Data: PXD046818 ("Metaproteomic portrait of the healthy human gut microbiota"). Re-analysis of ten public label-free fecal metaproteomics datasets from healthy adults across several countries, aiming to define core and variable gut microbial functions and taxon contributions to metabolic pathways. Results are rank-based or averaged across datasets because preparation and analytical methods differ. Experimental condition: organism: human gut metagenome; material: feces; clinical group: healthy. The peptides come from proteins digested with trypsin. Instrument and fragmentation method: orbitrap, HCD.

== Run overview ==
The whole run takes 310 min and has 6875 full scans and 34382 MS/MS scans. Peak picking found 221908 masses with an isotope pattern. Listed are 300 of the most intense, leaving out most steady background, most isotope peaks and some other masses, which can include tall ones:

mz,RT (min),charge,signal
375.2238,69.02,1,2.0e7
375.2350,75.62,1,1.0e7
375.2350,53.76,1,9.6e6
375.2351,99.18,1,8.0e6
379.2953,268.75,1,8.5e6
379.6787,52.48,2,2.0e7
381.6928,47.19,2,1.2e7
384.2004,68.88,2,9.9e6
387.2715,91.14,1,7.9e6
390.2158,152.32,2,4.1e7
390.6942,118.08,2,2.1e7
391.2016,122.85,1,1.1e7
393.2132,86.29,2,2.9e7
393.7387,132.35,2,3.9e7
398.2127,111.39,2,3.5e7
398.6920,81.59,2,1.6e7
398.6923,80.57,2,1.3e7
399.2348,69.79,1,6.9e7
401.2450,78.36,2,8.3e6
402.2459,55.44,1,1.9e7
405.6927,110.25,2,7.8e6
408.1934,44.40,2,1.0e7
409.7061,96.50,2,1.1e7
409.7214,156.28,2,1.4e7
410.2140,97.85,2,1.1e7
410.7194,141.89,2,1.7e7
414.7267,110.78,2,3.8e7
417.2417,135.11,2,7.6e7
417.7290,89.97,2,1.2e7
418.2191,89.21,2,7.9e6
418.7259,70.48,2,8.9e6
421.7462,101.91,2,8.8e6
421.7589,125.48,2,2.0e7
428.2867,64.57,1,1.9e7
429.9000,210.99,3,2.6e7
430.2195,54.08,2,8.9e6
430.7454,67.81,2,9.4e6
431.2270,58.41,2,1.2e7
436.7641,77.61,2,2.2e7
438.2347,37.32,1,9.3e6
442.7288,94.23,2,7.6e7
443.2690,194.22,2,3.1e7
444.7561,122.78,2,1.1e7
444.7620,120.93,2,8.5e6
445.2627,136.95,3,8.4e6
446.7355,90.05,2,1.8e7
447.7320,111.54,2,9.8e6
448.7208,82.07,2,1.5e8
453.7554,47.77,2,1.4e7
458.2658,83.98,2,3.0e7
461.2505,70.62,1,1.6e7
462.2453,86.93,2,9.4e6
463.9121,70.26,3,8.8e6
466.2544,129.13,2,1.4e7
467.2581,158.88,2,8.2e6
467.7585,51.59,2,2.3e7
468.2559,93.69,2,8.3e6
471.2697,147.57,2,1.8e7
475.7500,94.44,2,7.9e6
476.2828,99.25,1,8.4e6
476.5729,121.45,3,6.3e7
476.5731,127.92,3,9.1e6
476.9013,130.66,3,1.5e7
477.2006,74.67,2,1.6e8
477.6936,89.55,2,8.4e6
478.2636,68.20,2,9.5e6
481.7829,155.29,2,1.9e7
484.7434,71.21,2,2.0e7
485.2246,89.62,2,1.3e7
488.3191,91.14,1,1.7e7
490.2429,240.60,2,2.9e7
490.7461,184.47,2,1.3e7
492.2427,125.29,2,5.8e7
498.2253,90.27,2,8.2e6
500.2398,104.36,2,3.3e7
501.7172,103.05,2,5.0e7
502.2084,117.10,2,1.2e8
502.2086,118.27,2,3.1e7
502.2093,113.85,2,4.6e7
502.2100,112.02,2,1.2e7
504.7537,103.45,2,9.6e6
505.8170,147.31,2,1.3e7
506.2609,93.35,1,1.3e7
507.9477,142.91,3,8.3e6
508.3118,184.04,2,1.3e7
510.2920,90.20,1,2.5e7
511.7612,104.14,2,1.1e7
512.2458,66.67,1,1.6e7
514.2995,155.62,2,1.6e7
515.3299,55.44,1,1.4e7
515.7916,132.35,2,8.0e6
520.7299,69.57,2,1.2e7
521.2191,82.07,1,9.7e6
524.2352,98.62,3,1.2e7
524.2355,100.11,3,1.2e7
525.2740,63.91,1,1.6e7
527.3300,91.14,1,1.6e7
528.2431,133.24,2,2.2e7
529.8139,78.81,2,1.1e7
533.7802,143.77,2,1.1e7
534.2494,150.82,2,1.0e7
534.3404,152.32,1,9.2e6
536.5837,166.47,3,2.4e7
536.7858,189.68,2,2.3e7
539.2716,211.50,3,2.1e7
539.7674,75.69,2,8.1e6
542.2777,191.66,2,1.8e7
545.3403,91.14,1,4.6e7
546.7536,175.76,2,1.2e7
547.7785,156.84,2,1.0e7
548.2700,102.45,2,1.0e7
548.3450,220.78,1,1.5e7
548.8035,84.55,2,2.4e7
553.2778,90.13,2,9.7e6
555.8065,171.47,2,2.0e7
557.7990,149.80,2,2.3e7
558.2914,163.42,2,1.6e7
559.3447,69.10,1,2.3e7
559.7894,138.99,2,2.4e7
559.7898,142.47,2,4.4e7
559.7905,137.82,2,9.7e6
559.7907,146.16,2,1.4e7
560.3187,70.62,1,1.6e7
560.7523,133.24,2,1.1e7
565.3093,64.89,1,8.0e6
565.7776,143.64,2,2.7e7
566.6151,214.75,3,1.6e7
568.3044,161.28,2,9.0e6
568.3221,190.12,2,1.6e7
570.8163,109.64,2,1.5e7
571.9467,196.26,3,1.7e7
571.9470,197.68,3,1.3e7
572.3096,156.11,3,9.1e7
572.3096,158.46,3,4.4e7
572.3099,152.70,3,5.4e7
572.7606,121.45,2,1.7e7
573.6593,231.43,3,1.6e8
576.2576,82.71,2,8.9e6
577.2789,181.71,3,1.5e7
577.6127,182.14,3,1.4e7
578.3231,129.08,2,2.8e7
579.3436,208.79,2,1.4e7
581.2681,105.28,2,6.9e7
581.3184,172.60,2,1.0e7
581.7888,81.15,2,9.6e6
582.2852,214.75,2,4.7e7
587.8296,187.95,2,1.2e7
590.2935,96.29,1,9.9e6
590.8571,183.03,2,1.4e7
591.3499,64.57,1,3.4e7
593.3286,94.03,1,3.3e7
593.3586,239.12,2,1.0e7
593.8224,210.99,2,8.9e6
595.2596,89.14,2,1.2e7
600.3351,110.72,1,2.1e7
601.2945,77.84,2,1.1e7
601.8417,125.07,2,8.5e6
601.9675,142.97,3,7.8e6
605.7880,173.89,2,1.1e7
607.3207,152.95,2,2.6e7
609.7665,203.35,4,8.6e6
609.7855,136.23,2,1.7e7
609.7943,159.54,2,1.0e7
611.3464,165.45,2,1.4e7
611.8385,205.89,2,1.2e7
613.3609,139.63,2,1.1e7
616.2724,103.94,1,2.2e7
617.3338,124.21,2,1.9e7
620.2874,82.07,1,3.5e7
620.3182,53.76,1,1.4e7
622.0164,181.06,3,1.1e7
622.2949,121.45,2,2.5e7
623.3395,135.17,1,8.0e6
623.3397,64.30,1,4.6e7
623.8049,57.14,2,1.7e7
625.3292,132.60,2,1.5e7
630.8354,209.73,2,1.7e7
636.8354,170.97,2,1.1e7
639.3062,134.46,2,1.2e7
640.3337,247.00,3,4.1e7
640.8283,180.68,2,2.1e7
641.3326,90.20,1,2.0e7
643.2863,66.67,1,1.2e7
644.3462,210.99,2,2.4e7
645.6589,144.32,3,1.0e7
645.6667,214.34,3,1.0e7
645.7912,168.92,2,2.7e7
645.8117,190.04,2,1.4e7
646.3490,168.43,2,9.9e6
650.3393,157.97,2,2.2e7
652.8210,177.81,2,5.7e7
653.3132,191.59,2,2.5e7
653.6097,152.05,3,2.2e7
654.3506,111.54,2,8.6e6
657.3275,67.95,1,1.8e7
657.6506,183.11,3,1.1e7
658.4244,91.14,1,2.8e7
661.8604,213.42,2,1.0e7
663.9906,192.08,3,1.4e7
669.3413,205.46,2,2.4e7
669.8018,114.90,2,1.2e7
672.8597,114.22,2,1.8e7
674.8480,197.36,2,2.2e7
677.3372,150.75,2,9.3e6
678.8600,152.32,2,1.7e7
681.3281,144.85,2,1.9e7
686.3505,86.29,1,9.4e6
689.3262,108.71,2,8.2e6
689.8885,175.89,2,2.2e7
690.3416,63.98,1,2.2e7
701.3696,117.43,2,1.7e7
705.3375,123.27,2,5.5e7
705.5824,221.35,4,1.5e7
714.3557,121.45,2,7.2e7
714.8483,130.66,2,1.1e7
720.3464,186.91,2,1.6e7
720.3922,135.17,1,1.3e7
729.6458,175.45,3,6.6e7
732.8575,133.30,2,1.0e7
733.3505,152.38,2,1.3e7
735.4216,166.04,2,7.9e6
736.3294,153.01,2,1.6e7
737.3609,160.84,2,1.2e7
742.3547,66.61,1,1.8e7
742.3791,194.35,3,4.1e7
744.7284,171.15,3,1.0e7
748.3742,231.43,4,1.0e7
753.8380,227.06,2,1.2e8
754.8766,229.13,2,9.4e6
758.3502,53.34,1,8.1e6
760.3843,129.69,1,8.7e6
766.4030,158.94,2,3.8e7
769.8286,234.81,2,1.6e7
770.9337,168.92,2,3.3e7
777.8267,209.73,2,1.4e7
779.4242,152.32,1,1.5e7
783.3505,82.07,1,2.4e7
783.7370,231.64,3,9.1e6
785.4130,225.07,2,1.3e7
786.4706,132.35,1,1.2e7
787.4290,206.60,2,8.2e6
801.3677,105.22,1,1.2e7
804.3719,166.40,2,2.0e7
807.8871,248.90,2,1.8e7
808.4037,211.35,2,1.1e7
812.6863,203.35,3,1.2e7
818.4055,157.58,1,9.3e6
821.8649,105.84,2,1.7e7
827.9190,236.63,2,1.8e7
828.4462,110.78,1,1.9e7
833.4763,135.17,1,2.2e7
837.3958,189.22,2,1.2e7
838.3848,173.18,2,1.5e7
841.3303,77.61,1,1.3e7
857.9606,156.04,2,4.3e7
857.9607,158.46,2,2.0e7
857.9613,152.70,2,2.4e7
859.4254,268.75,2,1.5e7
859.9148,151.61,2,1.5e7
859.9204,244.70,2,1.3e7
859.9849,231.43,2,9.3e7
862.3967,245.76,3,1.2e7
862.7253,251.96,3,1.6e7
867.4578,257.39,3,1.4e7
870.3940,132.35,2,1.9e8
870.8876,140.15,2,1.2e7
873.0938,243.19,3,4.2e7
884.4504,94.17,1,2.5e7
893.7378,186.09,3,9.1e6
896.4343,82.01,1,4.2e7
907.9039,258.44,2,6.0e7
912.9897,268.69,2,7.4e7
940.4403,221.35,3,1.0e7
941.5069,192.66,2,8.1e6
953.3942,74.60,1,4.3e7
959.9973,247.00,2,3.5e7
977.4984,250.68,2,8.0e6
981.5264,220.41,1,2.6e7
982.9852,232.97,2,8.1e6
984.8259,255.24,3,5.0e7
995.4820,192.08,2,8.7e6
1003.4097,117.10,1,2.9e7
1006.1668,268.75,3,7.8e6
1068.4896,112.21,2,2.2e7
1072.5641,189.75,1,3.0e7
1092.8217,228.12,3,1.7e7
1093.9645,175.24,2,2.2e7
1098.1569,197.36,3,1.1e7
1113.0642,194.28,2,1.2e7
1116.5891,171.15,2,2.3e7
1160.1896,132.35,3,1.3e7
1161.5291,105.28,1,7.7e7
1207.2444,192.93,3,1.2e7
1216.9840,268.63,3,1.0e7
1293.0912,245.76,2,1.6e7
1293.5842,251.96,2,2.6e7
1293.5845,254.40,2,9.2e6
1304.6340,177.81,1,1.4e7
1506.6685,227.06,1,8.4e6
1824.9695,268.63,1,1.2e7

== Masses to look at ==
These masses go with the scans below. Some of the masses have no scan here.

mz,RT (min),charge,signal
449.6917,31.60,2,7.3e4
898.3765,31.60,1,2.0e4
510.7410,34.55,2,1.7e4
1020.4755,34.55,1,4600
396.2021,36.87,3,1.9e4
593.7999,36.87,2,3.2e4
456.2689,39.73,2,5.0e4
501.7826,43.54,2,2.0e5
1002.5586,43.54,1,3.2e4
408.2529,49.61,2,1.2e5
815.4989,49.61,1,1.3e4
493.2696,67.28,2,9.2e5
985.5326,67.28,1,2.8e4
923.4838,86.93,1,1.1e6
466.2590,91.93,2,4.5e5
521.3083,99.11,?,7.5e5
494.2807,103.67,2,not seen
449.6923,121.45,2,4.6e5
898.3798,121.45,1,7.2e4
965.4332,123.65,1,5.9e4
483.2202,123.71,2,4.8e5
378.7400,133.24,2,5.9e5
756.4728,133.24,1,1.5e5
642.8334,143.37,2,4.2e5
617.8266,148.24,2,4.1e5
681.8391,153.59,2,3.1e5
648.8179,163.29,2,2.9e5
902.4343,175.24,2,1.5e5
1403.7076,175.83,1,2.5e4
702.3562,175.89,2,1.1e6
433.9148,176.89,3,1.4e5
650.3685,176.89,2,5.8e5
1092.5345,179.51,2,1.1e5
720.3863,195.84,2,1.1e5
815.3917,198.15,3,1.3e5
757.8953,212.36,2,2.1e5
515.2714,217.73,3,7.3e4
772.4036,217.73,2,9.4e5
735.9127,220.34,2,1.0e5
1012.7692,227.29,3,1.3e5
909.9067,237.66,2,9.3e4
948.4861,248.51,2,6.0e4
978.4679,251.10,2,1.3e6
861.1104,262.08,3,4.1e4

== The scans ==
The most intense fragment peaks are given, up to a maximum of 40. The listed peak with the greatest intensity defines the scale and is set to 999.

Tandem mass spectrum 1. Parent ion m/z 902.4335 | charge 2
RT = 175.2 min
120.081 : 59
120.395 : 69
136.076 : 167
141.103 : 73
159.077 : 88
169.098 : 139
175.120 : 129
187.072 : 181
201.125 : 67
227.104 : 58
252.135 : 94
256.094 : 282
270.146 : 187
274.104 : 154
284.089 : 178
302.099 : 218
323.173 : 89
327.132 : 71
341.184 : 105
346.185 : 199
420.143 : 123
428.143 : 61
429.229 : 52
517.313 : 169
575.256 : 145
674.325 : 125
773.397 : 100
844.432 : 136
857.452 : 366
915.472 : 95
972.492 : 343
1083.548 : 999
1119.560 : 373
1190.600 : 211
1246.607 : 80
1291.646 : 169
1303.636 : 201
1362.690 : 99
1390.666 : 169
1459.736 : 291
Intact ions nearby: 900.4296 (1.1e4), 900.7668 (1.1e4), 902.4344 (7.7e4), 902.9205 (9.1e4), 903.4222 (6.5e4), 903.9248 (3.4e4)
Call: GESAPATAFGAAVVGGDNGR
Conf.: 99%
Competing matches: none
Fragment assignments: 120.081 immonium F, 141.103 internal AP-28, 159.077 a2, 169.098 internal AP, 175.120 y1, 187.072 b2, 252.135 internal PAT-18, 256.094 b3-18, 270.146 internal PAT, 274.104 b3, 327.132 b4-18, 341.184 internal APAT, 346.185 y3, 575.256 y6, 674.325 y7, 773.397 y8, 844.432 y9, 915.472 y10, 972.492 y11, 1119.560 y12, 1190.600 y13, 1291.646 y14, 1362.690 y15, 1459.736 y16

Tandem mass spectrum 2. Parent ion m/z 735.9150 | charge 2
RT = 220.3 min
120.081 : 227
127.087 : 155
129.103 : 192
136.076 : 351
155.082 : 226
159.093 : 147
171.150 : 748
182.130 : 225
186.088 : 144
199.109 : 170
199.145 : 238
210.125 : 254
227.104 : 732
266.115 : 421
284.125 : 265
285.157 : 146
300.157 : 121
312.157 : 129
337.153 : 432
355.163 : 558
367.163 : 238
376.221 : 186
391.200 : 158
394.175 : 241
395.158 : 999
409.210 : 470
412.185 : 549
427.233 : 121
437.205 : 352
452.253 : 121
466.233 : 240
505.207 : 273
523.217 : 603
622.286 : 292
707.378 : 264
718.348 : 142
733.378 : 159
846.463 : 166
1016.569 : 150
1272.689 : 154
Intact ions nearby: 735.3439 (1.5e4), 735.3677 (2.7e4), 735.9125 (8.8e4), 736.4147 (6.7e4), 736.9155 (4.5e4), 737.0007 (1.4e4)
Call: VVGGAAGLIEEVAASK
Conf.: 90%
Competing matches: none
Fragment assignments: 129.103 y1-18, 171.150 a2, 199.145 b2, 376.221 y4, 733.378 y7, 846.463 y8, 1016.569 y10, 1272.689 y14

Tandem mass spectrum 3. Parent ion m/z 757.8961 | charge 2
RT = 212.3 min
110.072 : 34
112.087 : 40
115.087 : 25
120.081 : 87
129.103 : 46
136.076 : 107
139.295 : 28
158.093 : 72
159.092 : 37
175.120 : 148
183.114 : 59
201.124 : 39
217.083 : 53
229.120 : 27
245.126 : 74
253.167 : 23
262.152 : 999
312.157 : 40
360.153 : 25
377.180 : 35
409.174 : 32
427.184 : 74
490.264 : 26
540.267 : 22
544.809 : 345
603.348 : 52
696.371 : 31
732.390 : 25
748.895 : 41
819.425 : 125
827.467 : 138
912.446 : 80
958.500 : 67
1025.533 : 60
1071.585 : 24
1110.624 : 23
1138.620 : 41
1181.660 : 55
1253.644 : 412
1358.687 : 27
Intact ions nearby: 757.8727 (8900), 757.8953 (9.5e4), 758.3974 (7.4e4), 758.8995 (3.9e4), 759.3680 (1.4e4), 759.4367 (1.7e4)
Call: (-17.03)-QVTDLRSELLDSR
Conf.: 99%
Competing matches: none
Fragment assignments: 112.087 immonium R-17, 158.093 y1-17, 175.120 y1, 183.114 a2, 201.124 internal VT, 217.083 internal TD, 229.120 internal DL, 245.126 y2-17, 262.152 y2, 312.157 b3, 360.153 y3-17, 377.180 y3, 409.174 b4-18, 427.184 b4, 490.264 y4, 540.267 b5, 544.809 y9(2+), 603.348 y5, 696.371 b6, 732.390 y6, 748.895 prec-18(2+), 819.425 y7, 912.446 b8, 958.500 y8-17, 1025.533 b9, 1071.585 y9-17, 1110.624 a10, 1138.620 b10, 1253.644 b11

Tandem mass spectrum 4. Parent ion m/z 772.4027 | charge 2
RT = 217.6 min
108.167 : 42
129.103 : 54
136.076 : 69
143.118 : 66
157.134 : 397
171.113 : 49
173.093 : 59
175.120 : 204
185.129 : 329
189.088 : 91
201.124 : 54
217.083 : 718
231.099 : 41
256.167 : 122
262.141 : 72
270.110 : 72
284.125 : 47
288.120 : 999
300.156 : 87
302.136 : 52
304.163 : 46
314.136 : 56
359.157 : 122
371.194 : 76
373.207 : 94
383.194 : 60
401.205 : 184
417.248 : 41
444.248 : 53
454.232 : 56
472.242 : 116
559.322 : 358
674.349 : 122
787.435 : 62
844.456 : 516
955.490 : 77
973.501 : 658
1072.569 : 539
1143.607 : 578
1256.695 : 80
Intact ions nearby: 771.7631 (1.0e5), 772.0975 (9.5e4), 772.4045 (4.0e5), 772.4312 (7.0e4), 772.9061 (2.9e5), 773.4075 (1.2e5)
Call: TDALAVEGLDAAIER
Conf.: 99%
Competing matches: none
Fragment assignments: 143.118 internal AV-28, 157.134 internal AL-28, 171.113 internal AV, 175.120 y1, 185.129 internal AL, 189.088 a2, 217.083 b2, 256.167 internal ALA, 270.110 b3-18, 288.120 b3, 300.156 internal DAL, 304.163 y2, 371.194 internal DALA, 373.207 a4, 383.194 b4-18, 401.205 b4, 417.248 y3, 444.248 a5, 454.232 b5-18, 472.242 b5, 559.322 y5, 674.349 y6, 787.435 y7, 844.456 y8, 955.490 y9-18, 973.501 y9, 1072.569 y10, 1143.607 y11, 1256.695 y12

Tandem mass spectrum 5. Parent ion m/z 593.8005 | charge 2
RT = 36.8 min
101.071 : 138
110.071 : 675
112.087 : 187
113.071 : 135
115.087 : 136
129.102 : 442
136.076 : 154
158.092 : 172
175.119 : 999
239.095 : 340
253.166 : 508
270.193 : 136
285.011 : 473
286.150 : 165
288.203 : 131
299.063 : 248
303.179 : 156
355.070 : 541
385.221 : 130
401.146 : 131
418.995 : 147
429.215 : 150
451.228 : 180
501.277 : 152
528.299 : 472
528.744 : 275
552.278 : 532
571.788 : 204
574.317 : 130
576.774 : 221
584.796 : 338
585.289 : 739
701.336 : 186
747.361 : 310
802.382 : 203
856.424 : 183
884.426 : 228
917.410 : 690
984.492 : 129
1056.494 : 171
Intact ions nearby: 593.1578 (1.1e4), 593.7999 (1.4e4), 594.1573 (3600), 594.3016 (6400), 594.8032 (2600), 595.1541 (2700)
Call: LRDTSSSHQR
Conf.: 99%
Competing matches: none
Fragment assignments: 101.071 immonium Q, 110.071 immonium H, 112.087 immonium R-17, 158.092 y1-17, 175.119 y1, 253.166 b2-17, 270.193 b2, 286.150 y2-17, 303.179 y2, 385.221 b3, 528.744 y9-17(2+), 584.796 prec-18(2+), 585.289 prec-17(2+), 701.336 y6, 747.361 b7, 802.382 y7, 884.426 b8, 917.410 y8, 1056.494 y9-17

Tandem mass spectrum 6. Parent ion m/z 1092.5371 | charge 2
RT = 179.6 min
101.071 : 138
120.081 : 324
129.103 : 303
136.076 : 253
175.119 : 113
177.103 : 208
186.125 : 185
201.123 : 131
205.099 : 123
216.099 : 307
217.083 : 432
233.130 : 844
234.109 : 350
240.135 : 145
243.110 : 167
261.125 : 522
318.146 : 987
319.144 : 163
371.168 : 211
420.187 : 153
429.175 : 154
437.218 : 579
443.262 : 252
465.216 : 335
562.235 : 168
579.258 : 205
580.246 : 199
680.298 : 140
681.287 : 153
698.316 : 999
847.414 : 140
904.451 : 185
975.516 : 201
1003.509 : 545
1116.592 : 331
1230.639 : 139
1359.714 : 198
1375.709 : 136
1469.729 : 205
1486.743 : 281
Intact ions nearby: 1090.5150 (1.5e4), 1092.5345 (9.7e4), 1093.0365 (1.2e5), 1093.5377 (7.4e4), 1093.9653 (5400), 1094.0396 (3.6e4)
Call: GKGTVSTESGVLNQQPYGFNT
Conf.: 90%
Competing matches: none
Fragment assignments: 101.071 immonium Q, 120.081 immonium F, 136.076 immonium Y, 177.103 internal GF-28, 186.125 b2, 201.123 internal TV, 205.099 internal GF, 216.099 y2-18, 217.083 y2-17, 233.130 internal PY-28, 234.109 y2, 243.110 internal NQ, 261.125 internal PY, 318.146 internal PYG, 319.144 internal GFN, 371.168 internal NQQ, 420.187 y4-18, 443.262 b5, 465.216 internal PYGF, 579.258 internal PYGFN, 681.287 y6-17, 698.316 y6, 847.414 b9, 975.516 a11, 1003.509 b11, 1116.592 b12, 1230.639 b13, 1469.729 b15-17, 1486.743 b15

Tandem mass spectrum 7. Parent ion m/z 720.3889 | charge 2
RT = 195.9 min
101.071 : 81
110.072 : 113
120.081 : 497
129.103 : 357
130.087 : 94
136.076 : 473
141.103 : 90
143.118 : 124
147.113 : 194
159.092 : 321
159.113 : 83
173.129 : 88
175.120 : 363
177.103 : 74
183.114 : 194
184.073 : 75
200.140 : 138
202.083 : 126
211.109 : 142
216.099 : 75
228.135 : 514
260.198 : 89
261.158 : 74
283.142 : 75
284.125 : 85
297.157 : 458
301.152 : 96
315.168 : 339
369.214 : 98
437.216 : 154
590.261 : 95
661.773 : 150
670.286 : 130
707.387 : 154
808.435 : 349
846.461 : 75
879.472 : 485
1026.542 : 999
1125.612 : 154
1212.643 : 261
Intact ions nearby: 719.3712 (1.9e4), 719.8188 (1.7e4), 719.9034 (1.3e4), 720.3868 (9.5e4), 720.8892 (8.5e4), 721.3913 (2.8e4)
Call: LNSVFATAQLGYR
Conf.: 99%
Competing matches: none
Fragment assignments: 101.071 immonium Q, 120.081 immonium F, 136.076 immonium Y, 175.120 y1, 184.073 internal NS-18, 200.140 a2, 202.083 internal NS, 211.109 b2-17, 228.135 b2, 283.142 internal NSV-18, 297.157 b3-18, 301.152 internal NSV, 315.168 b3, 707.387 y6, 808.435 y7, 879.472 y8, 1026.542 y9, 1125.612 y10, 1212.643 y11

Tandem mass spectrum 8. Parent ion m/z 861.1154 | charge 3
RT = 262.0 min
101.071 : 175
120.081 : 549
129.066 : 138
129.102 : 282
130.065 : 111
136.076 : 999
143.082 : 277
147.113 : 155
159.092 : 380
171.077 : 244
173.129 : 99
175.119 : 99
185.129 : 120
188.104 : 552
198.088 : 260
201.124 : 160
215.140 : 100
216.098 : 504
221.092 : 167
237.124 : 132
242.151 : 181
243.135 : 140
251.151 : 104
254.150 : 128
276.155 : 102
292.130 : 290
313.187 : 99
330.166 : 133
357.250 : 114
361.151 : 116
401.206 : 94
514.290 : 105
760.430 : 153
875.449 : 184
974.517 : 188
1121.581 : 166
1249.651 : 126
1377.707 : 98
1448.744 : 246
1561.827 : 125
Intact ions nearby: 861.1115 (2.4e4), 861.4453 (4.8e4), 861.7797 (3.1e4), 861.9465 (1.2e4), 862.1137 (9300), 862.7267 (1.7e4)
Call: NTYGALASLELAQQFVDKNELEK
Conf.: 99%
Competing matches: none
Fragment assignments: 101.071 immonium Q, 120.081 immonium F, 129.066 internal GA, 129.102 y1-18, 136.076 immonium Y, 147.113 y1, 173.129 internal SL-28, 185.129 internal AL, 188.104 a2, 198.088 b2-18, 201.124 internal SL, 215.140 internal LE-28, 216.098 b2, 221.092 internal YG, 242.151 internal GAL, 243.135 internal LE, 276.155 y2, 292.130 internal YGA, 313.187 internal LAQ, 330.166 internal SLE, 361.151 b3-18, 401.206 internal ASLE, 760.430 y6, 875.449 y7, 974.517 y8, 1121.581 y9, 1249.651 y10, 1377.707 y11, 1448.744 y12, 1561.827 y13

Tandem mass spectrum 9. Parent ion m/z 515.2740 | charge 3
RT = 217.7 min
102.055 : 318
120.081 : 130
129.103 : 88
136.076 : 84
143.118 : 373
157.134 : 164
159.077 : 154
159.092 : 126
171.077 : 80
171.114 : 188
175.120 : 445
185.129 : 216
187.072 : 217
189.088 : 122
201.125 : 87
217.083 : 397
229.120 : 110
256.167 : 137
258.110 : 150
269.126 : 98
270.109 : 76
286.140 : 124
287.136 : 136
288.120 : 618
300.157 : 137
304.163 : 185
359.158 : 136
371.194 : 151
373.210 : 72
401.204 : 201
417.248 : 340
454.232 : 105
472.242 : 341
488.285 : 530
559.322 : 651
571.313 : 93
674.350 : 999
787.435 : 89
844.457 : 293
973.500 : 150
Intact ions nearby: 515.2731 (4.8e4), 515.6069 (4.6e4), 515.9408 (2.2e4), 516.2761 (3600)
The same neutral mass as scan 4, in a different charge state and at about the same time. Recurring here: scan 4's y1, y2, y3, y5, y6, y7, y8 and y9.
Call: TDALAVEGLDAAIER
Conf.: 99%
Competing matches: none
Fragment assignments: 102.055 immonium E, 143.118 internal AV-28, 157.134 internal AL-28, 159.077 internal DA-28, 171.114 internal AV, 175.120 y1, 185.129 internal AL, 187.072 internal DA, 189.088 a2, 201.125 internal VE-28, 217.083 b2, 229.120 internal VE, 256.167 internal ALA, 258.110 internal DAA, 270.109 b3-18, 286.140 internal VEG, 287.136 y2-17, 288.120 b3, 300.157 internal DAL, 304.163 y2, 371.194 internal DALA, 373.210 a4, 401.204 b4, 417.248 y3, 454.232 b5-18, 472.242 b5, 488.285 y4, 559.322 y5, 571.313 b6, 674.350 y6, 787.435 y7, 844.457 y8, 973.500 y9

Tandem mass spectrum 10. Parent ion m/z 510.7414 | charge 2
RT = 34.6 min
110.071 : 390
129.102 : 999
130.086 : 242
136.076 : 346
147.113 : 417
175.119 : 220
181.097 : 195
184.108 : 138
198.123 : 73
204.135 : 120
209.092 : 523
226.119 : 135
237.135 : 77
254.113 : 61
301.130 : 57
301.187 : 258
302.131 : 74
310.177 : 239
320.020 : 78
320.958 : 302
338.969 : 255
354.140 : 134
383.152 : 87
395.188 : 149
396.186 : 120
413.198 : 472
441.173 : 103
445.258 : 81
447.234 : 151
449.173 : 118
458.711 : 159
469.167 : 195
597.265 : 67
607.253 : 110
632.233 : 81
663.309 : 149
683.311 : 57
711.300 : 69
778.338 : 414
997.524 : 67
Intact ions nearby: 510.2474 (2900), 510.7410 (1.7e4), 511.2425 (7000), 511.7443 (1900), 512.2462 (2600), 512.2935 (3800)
Call: NKDSEHYK
Conf.: 99%
Competing matches: none
Fragment assignments: 110.071 immonium H, 129.102 y1-18, 130.086 y1-17, 136.076 immonium Y, 147.113 y1, 226.119 b2-17, 310.177 y2, 354.140 internal SEH, 447.234 y3, 469.167 internal DSEH, 663.309 y5, 683.311 a6, 711.300 b6, 778.338 y6

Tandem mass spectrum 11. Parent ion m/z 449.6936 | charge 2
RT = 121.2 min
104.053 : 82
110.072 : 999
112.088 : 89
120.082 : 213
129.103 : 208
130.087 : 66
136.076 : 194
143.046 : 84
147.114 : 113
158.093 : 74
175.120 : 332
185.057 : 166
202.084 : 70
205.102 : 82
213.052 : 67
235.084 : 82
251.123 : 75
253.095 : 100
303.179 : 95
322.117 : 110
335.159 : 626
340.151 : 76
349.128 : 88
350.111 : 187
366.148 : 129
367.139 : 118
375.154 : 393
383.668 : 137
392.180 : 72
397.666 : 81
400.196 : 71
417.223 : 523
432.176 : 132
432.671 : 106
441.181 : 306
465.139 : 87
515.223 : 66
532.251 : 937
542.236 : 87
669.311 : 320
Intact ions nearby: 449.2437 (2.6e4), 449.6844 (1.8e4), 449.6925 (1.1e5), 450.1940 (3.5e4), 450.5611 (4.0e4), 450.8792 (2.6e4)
Call: DNHDNQR
Conf.: 99%
Competing matches: none
Fragment assignments: 110.072 immonium H, 112.088 immonium R-17, 158.093 y1-17, 175.120 y1, 202.084 a2, 213.052 b2-17, 253.095 internal HD, 303.179 y2, 335.159 y5(2+), 349.128 b3-18, 350.111 b3-17, 367.139 b3, 383.668 y6-17(2+), 392.180 y6(2+), 400.196 y3-17, 417.223 y3, 441.181 prec-17(2+), 465.139 b4-17, 515.223 y4-17, 532.251 y4, 669.311 y5

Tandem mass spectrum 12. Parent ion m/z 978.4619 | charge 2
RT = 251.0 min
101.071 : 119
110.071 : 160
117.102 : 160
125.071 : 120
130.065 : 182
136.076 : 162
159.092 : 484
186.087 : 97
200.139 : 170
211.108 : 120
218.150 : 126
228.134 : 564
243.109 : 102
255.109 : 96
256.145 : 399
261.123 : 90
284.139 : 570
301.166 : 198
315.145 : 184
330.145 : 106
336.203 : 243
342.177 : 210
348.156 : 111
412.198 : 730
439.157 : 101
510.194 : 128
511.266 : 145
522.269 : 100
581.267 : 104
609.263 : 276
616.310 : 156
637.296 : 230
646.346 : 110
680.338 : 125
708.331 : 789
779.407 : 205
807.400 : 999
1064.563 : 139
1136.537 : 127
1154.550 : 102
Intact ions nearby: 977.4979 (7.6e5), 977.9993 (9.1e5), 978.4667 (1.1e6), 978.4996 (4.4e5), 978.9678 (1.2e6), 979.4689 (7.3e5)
Call: VVHGEDAVPYSWPWQVS
Conf.: 90%
Competing matches: none
Fragment assignments: 101.071 immonium Q, 110.071 immonium H, 136.076 immonium Y, 159.092 immonium W, 330.145 internal PYS-18, 336.203 b3, 348.156 internal PYS, 412.198 internal PWQ, 439.157 internal HGED, 511.266 internal PWQV, 522.269 b5, 616.310 y5, 637.296 b6, 680.338 a7, 708.331 b7, 779.407 a8, 807.400 b8, 1136.537 b11-18, 1154.550 b11

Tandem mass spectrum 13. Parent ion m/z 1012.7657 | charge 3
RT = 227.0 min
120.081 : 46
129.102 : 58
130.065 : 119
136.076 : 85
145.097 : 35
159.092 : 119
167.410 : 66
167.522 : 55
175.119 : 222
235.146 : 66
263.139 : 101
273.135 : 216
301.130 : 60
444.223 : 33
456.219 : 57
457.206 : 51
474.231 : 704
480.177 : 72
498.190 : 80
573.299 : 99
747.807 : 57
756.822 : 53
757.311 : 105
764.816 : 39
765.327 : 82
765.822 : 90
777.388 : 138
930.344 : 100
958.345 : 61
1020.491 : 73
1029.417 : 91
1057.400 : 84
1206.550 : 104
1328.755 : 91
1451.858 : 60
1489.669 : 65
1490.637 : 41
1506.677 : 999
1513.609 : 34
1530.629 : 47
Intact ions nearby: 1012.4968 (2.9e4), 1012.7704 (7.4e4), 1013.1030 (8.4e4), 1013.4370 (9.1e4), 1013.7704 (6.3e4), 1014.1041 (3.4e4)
Call: no reliable match

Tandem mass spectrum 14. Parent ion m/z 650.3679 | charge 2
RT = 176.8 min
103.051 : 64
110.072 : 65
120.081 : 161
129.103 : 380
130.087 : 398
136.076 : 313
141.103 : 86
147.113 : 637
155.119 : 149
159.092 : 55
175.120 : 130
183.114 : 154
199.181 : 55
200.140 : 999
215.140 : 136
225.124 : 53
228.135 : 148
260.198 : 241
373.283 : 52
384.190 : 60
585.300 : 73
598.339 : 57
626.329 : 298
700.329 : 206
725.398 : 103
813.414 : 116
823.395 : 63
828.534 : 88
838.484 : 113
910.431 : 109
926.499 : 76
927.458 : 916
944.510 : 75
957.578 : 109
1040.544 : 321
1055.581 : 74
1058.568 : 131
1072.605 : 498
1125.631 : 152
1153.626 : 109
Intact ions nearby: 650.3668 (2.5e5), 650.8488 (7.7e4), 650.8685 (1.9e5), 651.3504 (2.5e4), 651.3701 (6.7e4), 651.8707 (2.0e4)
Call: NIDELRADILK
Conf.: 99%
Competing matches: none
Fragment assignments: 129.103 y1-18, 130.087 y1-17, 147.113 y1, 200.140 a2, 228.135 b2, 260.198 y2, 373.283 y3, 828.534 y7, 910.431 b8-17, 927.458 b8, 957.578 y8, 1040.544 b9, 1055.581 y9-17, 1072.605 y9, 1125.631 a10, 1153.626 b10

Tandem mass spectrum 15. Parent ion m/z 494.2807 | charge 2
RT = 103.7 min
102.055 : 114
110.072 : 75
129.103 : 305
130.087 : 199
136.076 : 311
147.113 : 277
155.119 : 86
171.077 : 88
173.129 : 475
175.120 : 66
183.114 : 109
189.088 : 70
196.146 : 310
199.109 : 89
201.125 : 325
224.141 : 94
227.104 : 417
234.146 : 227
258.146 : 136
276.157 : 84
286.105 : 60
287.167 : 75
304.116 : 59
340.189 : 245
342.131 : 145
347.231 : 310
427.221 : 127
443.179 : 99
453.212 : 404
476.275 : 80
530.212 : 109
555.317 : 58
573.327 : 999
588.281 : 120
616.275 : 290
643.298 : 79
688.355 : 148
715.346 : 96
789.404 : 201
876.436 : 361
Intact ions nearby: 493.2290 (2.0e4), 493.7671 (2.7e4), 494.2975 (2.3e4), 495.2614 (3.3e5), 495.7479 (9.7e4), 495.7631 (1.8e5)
Call: not identified

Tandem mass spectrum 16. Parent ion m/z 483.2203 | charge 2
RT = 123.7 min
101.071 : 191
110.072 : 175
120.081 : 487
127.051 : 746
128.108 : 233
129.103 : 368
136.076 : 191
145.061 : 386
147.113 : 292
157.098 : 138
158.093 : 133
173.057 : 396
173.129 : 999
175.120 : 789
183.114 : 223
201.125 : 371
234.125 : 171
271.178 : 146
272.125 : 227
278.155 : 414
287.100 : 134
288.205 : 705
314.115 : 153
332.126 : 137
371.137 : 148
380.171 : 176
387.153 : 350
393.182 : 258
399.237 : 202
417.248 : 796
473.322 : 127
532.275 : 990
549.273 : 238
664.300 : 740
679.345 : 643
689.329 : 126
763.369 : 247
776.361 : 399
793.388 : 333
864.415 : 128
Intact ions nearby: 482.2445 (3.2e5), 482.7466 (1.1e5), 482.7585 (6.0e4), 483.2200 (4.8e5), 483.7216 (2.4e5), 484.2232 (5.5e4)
Call: GDNFDEIR
Conf.: 95%
Competing matches: none
Fragment assignments: 120.081 immonium F, 145.061 a2, 158.093 y1-17, 173.057 b2, 175.120 y1, 271.178 y2-17, 287.100 b3, 288.205 y2, 399.237 y3-18, 417.248 y3, 532.275 y4, 679.345 y5, 776.361 y6-17, 793.388 y6

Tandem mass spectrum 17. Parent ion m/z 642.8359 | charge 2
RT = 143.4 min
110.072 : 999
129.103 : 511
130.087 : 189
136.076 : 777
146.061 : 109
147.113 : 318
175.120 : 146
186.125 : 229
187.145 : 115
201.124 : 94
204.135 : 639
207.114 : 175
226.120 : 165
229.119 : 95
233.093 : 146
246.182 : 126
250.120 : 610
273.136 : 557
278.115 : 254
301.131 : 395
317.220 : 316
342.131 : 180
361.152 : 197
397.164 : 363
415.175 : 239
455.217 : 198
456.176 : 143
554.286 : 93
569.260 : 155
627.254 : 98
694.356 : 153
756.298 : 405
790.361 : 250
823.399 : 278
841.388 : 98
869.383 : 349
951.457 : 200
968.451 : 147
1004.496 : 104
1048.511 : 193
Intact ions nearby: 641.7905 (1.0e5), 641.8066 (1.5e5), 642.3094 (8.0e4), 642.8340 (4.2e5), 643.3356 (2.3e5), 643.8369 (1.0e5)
Call: HYNPDELVLGK
Conf.: 80%
Competing matches: HYNPDEIVLGK (20%)
Fragment assignments (top candidate): 110.072 immonium H, 129.103 y1-18, 130.087 y1-17, 136.076 immonium Y, 147.113 y1, 186.125 y2-18, 204.135 y2, 250.120 internal YN-28, 273.136 a2, 278.115 internal YN, 301.131 b2, 317.220 y3, 342.131 internal PDE, 397.164 b3-18, 415.175 b3, 455.217 internal PDEL, 456.176 internal NPDE, 554.286 internal PDELV, 627.254 b5, 756.298 b6, 841.388 a7, 869.383 b7, 968.451 b8
Another precursor seems to contribute: AYPQEAAEFTR [z=2] - 175.120 y1, 694.356 y6, 823.399 y7, 951.457 y8, 1048.511 y9

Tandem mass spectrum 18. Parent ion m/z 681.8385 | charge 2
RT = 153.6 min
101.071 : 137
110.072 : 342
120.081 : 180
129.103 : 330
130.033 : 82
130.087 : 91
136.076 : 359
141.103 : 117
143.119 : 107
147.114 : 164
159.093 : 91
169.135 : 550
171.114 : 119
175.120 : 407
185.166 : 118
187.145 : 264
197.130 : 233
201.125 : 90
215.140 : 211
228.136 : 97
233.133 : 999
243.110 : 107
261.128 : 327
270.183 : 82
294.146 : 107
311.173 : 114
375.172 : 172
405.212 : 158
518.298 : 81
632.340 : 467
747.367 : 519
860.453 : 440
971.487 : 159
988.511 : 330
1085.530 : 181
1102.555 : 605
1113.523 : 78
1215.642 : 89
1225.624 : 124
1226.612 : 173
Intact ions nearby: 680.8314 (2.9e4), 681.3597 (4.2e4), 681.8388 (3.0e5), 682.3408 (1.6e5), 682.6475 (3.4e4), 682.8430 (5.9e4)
Call: M(+15.99)LNQLDNLTER
Conf.: 99%
Competing matches: none
Fragment assignments: 101.071 immonium Q, 175.120 y1, 187.145 internal LT-28, 197.130 b2-64, 215.140 internal LT, 228.136 internal LN, 233.133 a2, 243.110 internal NQ, 261.128 b2, 311.173 b3-64, 375.172 b3, 405.212 y3, 518.298 y4, 632.340 y5, 747.367 y6, 860.453 y7, 971.487 y8-17, 988.511 y8, 1085.530 y9-17, 1102.555 y9, 1215.642 y10

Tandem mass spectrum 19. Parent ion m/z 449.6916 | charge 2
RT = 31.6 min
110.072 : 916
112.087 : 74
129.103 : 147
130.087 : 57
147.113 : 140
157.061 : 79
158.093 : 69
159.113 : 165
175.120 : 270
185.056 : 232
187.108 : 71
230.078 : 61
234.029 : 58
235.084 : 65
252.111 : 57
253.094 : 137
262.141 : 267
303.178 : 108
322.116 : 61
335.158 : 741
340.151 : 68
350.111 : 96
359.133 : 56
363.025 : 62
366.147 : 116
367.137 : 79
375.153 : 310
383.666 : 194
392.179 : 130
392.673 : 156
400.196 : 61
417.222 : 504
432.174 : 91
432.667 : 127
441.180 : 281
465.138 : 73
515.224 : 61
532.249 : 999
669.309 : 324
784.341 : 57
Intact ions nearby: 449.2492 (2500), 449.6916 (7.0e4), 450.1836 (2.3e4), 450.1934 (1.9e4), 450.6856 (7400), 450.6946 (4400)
Same precursor as scan 11, but 90 min earlier. Recurring here: that scan's b3, y1, y2, y3, y4, y5, y5(2+) and y6(2+).
Call: DNHDNQR
Conf.: 99%
Competing matches: none
Fragment assignments: 110.072 immonium H, 112.087 immonium R-17, 158.093 y1-17, 175.120 y1, 230.078 b2, 252.111 internal NH, 253.094 internal HD, 303.178 y2, 335.158 y5(2+), 350.111 b3-17, 367.137 b3, 383.666 y6-17(2+), 392.179 y6(2+), 400.196 y3-17, 417.222 y3, 441.180 prec-17(2+), 465.138 b4-17, 515.224 y4-17, 532.249 y4, 669.309 y5

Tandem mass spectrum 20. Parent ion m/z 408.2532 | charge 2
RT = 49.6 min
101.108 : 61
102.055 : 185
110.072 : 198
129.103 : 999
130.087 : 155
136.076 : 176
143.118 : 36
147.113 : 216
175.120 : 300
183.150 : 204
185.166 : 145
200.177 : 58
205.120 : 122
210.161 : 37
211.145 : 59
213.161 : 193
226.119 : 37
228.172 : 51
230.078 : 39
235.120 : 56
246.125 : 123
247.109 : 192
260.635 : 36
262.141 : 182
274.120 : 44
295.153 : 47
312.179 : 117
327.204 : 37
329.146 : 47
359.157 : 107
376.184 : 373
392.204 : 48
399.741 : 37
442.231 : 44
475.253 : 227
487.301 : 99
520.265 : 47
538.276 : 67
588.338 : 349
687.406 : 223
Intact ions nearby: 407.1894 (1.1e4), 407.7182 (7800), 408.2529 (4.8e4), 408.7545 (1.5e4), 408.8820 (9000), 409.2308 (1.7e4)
Call: KVLVNDK
Conf.: 99%
Competing matches: none
Fragment assignments: 101.108 a1, 129.103 y1-18, 130.087 y1-17, 147.113 y1, 200.177 a2, 210.161 b2-18, 211.145 b2-17, 228.172 b2, 262.141 y2, 327.204 internal LVN, 329.146 internal VND, 359.157 y3-17, 376.184 y3, 399.741 prec-17(2+), 442.231 internal LVND, 475.253 y4, 588.338 y5, 687.406 y6

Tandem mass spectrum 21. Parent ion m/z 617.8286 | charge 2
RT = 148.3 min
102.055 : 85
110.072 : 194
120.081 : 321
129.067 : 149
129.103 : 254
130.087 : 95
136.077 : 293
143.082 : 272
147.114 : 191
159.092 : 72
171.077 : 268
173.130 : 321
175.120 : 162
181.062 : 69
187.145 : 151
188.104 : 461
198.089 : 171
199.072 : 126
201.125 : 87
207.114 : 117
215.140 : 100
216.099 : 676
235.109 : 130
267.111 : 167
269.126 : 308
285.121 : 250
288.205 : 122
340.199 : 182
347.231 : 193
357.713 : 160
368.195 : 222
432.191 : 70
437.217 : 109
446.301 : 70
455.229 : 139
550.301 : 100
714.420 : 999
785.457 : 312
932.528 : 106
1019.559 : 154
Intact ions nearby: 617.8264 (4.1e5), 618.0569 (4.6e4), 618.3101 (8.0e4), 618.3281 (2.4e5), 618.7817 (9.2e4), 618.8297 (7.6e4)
Call: NTSFAPGNVSIK
Conf.: 99%
Competing matches: none
Fragment assignments: 120.081 immonium F, 129.103 y1-18, 130.087 y1-17, 147.114 y1, 173.130 internal SI-28, 188.104 a2, 198.089 b2-18, 199.072 b2-17, 201.125 internal SI, 207.114 internal SF-28, 216.099 b2, 235.109 internal SF, 269.126 internal PGN, 285.121 b3-18, 347.231 y3, 357.713 y7(2+), 368.195 internal PGNV, 432.191 b4-18, 446.301 y4, 455.229 internal PGNVS, 714.420 y7, 785.457 y8, 932.528 y9, 1019.559 y10

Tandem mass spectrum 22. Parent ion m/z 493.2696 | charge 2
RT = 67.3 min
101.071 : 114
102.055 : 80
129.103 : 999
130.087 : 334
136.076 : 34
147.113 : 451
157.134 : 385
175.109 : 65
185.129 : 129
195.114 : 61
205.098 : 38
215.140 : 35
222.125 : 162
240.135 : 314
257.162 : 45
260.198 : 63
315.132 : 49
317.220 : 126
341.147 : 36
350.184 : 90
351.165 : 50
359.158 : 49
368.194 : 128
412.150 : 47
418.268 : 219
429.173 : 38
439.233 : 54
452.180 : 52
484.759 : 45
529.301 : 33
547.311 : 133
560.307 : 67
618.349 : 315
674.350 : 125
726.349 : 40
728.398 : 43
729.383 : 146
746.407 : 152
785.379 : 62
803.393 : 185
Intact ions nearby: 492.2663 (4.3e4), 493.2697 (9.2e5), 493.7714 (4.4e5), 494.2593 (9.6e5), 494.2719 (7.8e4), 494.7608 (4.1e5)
Call: (-17.03)-QKQAETGIK
Conf.: 99%
Competing matches: none
Fragment assignments: 101.071 immonium Q, 102.055 immonium E, 129.103 y1-18, 130.087 y1-17, 147.113 y1, 222.125 b2-18, 240.135 b2, 257.162 internal KQ, 260.198 y2, 317.220 y3, 350.184 b3-18, 351.165 b3-17, 359.158 internal AETG, 368.194 b3, 418.268 y4, 439.233 b4, 484.759 prec-17(2+), 529.301 y5-18, 547.311 y5, 618.349 y6, 726.349 b7, 728.398 y7-18, 729.383 y7-17, 746.407 y7

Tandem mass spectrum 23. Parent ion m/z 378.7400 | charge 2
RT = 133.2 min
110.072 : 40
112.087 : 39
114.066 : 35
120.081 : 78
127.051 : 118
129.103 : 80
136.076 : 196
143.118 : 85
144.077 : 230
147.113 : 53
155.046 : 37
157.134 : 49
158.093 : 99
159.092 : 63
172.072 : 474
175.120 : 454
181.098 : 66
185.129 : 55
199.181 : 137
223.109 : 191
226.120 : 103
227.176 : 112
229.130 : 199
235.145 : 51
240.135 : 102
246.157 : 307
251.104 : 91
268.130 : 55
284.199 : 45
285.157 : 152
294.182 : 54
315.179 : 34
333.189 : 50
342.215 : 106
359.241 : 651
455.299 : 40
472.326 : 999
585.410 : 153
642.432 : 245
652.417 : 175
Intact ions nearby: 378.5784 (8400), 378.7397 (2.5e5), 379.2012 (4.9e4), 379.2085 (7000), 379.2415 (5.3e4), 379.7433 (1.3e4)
Call: NGLLLAR
Conf.: 99%
Competing matches: none
Fragment assignments: 112.087 immonium R-17, 144.077 a2, 155.046 b2-17, 157.134 internal LA-28, 158.093 y1-17, 172.072 b2, 175.120 y1, 185.129 internal LA, 199.181 internal LL-28, 227.176 internal LL, 229.130 y2-17, 246.157 y2, 268.130 b3-17, 284.199 internal GLL, 285.157 b3, 342.215 y3-17, 359.241 y3, 455.299 y4-17, 472.326 y4, 585.410 y5, 642.432 y6

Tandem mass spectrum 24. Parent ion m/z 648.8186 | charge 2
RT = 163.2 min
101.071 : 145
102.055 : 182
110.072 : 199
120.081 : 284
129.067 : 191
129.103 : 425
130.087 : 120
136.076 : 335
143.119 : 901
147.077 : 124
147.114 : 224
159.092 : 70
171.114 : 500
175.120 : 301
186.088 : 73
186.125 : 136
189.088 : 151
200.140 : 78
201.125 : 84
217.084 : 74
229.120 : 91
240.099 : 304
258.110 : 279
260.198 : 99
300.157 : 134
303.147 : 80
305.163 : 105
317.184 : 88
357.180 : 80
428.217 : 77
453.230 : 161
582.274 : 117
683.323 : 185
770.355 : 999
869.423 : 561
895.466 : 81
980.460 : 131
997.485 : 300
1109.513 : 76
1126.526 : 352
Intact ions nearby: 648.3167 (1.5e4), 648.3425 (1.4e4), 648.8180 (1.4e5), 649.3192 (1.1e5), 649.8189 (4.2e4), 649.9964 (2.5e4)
Call: AVEQVSTEMFR
Conf.: 99%
Competing matches: none
Fragment assignments: 101.071 immonium Q, 102.055 immonium E, 120.081 immonium F, 143.119 a2, 171.114 b2, 175.120 y1, 189.088 internal ST, 201.125 internal VE-28, 229.120 internal VE, 240.099 internal EQ-18, 258.110 internal EQ, 300.157 b3, 305.163 y2-17, 357.180 internal VEQ, 428.217 b4, 453.230 y3, 582.274 y4, 683.323 y5, 770.355 y6, 869.423 y7, 980.460 y8-17, 997.485 y8, 1126.526 y9

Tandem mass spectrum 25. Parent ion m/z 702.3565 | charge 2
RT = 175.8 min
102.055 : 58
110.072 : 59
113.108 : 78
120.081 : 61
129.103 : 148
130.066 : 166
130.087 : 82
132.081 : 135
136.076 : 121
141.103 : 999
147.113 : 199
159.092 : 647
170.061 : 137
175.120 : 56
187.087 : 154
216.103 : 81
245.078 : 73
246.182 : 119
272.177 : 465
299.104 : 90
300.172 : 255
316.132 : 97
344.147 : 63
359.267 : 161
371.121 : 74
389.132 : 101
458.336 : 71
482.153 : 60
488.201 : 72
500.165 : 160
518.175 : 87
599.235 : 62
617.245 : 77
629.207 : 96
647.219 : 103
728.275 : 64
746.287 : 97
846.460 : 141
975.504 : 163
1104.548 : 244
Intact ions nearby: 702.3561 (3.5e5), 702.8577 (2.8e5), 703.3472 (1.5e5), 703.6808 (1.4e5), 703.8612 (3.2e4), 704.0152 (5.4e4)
Call: IWEEGSDEVLVK
Conf.: 98%
Competing matches: none
Fragment assignments: 102.055 immonium E, 129.103 y1-18, 130.087 y1-17, 147.113 y1, 159.092 immonium W, 245.078 internal DE, 246.182 y2, 272.177 a2, 300.172 b2, 316.132 internal WE, 344.147 internal DEV, 359.267 y3, 389.132 internal EGSD, 458.336 y4, 846.460 y8, 975.504 y9, 1104.548 y10

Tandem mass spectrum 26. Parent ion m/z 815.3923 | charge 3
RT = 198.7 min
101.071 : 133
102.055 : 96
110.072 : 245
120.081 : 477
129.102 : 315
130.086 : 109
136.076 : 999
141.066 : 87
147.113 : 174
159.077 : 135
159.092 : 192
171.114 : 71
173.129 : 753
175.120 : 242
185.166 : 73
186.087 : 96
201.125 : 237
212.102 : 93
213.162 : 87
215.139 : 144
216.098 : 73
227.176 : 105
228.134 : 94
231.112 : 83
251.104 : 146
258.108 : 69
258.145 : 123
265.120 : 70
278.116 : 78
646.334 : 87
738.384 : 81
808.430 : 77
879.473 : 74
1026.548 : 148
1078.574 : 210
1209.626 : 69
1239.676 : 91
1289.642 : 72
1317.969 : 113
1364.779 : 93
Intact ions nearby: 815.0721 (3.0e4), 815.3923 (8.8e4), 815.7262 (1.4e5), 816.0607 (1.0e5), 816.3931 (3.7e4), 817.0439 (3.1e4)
Call: no reliable match

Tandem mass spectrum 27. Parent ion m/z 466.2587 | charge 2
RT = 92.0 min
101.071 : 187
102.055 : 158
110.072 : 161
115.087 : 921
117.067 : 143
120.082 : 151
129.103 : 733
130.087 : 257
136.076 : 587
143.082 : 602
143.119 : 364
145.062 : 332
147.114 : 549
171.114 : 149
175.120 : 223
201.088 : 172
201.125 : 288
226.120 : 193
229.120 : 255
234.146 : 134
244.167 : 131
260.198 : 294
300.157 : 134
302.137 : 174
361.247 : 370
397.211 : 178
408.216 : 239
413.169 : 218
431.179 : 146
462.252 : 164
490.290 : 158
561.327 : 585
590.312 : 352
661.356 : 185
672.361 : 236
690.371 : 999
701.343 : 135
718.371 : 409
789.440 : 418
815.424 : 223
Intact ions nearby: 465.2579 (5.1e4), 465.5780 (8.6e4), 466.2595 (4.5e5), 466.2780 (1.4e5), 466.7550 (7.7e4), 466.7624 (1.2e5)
Call: AAVEAETLK
Conf.: 99%
Competing matches: none
Fragment assignments: 102.055 immonium E, 115.087 a2, 129.103 y1-18, 130.087 y1-17, 143.082 b2, 143.119 internal AV-28, 147.114 y1, 171.114 internal AV, 201.088 internal EA, 201.125 internal VE-28, 229.120 internal VE, 260.198 y2, 300.157 internal AVE, 302.137 internal AET, 361.247 y3, 431.179 internal EAET, 490.290 y4, 561.327 y5, 672.361 y6-18, 690.371 y6, 789.440 y7

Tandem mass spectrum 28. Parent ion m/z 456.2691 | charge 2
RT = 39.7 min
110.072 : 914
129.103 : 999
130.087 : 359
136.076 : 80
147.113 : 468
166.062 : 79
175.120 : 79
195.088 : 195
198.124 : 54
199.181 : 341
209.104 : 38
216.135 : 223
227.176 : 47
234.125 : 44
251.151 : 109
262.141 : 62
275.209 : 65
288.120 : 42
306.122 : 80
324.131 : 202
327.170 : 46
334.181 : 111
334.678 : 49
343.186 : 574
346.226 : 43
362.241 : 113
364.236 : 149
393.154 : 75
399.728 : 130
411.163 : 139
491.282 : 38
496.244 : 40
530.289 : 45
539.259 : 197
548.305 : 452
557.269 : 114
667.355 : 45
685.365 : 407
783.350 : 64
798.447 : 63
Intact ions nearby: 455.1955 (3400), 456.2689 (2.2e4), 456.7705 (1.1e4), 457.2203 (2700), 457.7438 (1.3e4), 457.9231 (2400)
Call: LLHGESKK
Conf.: 99%
Competing matches: none
Fragment assignments: 110.072 immonium H, 129.103 y1-18, 130.087 y1-17, 147.113 y1, 195.088 internal HG, 198.124 internal SK-18, 199.181 a2, 216.135 internal SK, 227.176 b2, 251.151 internal LH, 275.209 y2, 306.122 internal HGE-18, 324.131 internal HGE, 334.181 y6-18(2+), 343.186 y6(2+), 346.226 b3-18, 362.241 y3, 364.236 b3, 399.728 y7(2+), 411.163 internal HGES, 491.282 y4, 548.305 y5, 667.355 y6-18, 685.365 y6, 798.447 y7

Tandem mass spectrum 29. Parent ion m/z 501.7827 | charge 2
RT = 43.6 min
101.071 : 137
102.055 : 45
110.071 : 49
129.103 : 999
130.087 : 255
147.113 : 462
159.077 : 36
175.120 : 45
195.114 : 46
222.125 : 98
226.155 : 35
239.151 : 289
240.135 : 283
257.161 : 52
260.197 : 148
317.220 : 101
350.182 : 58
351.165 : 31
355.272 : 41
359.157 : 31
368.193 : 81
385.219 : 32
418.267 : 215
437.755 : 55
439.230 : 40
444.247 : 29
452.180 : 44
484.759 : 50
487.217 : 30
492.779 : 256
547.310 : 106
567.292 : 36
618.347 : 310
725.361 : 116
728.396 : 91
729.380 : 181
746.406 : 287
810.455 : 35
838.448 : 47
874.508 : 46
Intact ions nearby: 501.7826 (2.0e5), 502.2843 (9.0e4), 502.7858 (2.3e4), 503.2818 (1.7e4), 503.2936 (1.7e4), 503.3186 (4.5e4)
Against scan 22, this peptide measures about 17.03 Da heavier. The peaks in common include scan 22's y1, y2, y3, y4, y5, y6 and y7. Shifted by that mass: scan 22's b2 to 257.161, b3 to 385.219.
Call: QKQAETGIK
Conf.: 99%
Competing matches: none
Fragment assignments: 101.071 a1, 102.055 immonium E, 129.103 y1-18, 130.087 y1-17, 147.113 y1, 159.077 internal TG, 239.151 b2-18, 240.135 b2-17, 257.161 b2, 260.197 y2, 317.220 y3, 359.157 internal AETG, 368.193 b3-17, 385.219 b3, 418.267 y4, 437.755 y8(2+), 439.230 b4-17, 492.779 prec-18(2+), 547.310 y5, 567.292 b5-18, 618.347 y6, 725.361 b7-18, 728.396 y7-18, 729.380 y7-17, 746.406 y7, 838.448 b8-18, 874.508 y8

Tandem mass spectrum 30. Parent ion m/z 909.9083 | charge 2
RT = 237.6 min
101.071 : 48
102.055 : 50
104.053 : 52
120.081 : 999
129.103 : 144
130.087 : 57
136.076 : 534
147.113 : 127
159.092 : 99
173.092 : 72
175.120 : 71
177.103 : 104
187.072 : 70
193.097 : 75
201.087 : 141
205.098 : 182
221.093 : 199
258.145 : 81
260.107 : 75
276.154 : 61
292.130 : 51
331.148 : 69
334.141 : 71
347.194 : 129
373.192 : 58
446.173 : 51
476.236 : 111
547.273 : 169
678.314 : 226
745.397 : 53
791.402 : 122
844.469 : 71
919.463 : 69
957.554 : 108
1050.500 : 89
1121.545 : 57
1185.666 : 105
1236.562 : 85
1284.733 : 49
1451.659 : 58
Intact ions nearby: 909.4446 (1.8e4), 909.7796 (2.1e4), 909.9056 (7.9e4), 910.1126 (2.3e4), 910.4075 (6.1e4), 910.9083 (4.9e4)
Call: YGFGSADAMQIMAEAEK
Conf.: 99%
Competing matches: none
Fragment assignments: 101.071 immonium Q, 102.055 immonium E, 104.053 immonium M, 120.081 immonium F, 129.103 y1-18, 130.087 y1-17, 136.076 immonium Y, 147.113 y1, 177.103 internal GF-28, 187.072 internal AD, 193.097 a2, 205.098 internal GF, 221.093 b2, 258.145 y2-18, 260.107 internal MQ, 276.154 y2, 292.130 internal FGS, 347.194 y3, 373.192 internal MQI, 446.173 internal DAMQ, 476.236 y4, 547.273 y5, 678.314 y6, 791.402 y7, 919.463 y8, 1050.500 y9, 1121.545 y10, 1236.562 y11, 1451.659 y14
Another precursor seems to contribute: AEFGEVDILVNNAGITR [z=2] - 175.120 y1, 201.087 b2, 745.397 y7, 844.469 y8, 957.554 y9, 1185.666 y11, 1284.733 y12

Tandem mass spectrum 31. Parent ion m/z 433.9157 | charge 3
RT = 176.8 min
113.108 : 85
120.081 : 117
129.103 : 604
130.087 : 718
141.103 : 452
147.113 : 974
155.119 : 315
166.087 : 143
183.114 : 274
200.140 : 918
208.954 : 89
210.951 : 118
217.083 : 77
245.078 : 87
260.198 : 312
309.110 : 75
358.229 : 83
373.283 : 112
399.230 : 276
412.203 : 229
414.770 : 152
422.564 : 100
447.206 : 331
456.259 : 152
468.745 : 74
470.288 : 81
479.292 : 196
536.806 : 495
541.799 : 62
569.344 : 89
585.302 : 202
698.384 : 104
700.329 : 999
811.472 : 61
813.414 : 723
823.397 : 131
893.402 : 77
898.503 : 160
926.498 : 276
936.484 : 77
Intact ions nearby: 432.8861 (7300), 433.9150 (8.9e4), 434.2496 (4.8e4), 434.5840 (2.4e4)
Same neutral mass as scan 14, at another charge and at about the same time. Recurring here: scan 14's y1, y2 and y3.
Call: NIDELRADILK
Conf.: 99%
Competing matches: none
Fragment assignments: 129.103 y1-18, 130.087 y1-17, 147.113 y1, 200.140 a2, 260.198 y2, 358.229 y6(2+), 373.283 y3, 414.770 y7(2+), 456.259 internal LRAD, 470.288 y8-18(2+), 479.292 y8(2+), 536.806 y9(2+)

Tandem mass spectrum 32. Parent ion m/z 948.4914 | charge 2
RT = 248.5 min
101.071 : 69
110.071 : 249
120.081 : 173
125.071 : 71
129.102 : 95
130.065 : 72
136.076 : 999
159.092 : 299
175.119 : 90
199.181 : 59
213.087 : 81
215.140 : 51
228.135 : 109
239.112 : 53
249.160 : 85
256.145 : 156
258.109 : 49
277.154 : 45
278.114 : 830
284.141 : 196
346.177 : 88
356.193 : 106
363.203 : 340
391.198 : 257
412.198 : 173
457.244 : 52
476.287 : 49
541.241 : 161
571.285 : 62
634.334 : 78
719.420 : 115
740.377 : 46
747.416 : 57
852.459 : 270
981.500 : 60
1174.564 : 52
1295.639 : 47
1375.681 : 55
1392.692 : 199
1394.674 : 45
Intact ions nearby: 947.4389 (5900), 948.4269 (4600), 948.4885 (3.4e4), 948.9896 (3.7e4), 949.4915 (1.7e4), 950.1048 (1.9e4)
Call: GGYILPWQEPALNTHLS
Conf.: 99%
Competing matches: none
Fragment assignments: 101.071 immonium Q, 110.071 immonium H, 136.076 immonium Y, 159.092 immonium W, 228.135 internal LN, 239.112 internal TH, 249.160 internal YI-28, 256.145 internal PW-28, 258.109 internal QE, 277.154 internal YI, 278.114 b3, 284.141 internal PW, 356.193 y3, 363.203 a4, 391.198 b4, 412.198 internal PWQ, 457.244 y4, 541.241 internal PWQE, 571.285 y5, 634.334 internal PALNTH, 852.459 y8, 981.500 y9, 1295.639 y11, 1392.692 y12

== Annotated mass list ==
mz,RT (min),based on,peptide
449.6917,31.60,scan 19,DNHDNQR
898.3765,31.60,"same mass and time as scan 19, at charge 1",DNHDNQR
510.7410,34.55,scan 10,NKDSEHYK
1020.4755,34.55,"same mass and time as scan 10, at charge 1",NKDSEHYK
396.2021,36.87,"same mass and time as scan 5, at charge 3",LRDTSSSHQR
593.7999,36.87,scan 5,LRDTSSSHQR
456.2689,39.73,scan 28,LLHGESKK
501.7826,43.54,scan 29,QKQAETGIK
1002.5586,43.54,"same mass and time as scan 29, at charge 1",QKQAETGIK
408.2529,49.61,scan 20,KVLVNDK
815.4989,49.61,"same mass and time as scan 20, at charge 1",KVLVNDK
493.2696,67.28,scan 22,(-17.03)-QKQAETGIK
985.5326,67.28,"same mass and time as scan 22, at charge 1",(-17.03)-QKQAETGIK
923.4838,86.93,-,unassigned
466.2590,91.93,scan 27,AAVEAETLK
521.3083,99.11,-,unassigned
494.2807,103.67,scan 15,unassigned
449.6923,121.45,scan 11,DNHDNQR
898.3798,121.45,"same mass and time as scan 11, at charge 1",DNHDNQR
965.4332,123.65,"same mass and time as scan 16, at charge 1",GDNFDEIR
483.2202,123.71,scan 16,GDNFDEIR
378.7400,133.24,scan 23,NGLLLAR
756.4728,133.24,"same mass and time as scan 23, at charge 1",NGLLLAR
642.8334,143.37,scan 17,HYNPDELVLGK (I or L uncertain)
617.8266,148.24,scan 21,NTSFAPGNVSIK
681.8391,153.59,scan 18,M(+15.99)LNQLDNLTER
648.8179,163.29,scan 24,AVEQVSTEMFR
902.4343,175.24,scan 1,GESAPATAFGAAVVGGDNGR
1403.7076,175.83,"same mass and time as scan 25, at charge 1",IWEEGSDEVLVK
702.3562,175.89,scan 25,IWEEGSDEVLVK
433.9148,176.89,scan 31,NIDELRADILK
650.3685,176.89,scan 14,NIDELRADILK
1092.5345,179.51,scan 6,GKGTVSTESGVLNQQPYGFNT
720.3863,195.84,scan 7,LNSVFATAQLGYR
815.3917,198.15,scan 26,unassigned
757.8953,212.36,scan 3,(-17.03)-QVTDLRSELLDSR
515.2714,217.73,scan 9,TDALAVEGLDAAIER
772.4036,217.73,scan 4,TDALAVEGLDAAIER
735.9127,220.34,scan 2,VVGGAAGLIEEVAASK
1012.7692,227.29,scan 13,unassigned
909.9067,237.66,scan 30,YGFGSADAMQIMAEAEK
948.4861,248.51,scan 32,GGYILPWQEPALNTHLS
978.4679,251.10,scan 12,VVHGEDAVPYSWPWQVS
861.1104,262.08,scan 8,NTYGALASLELAQQFVDKNELEK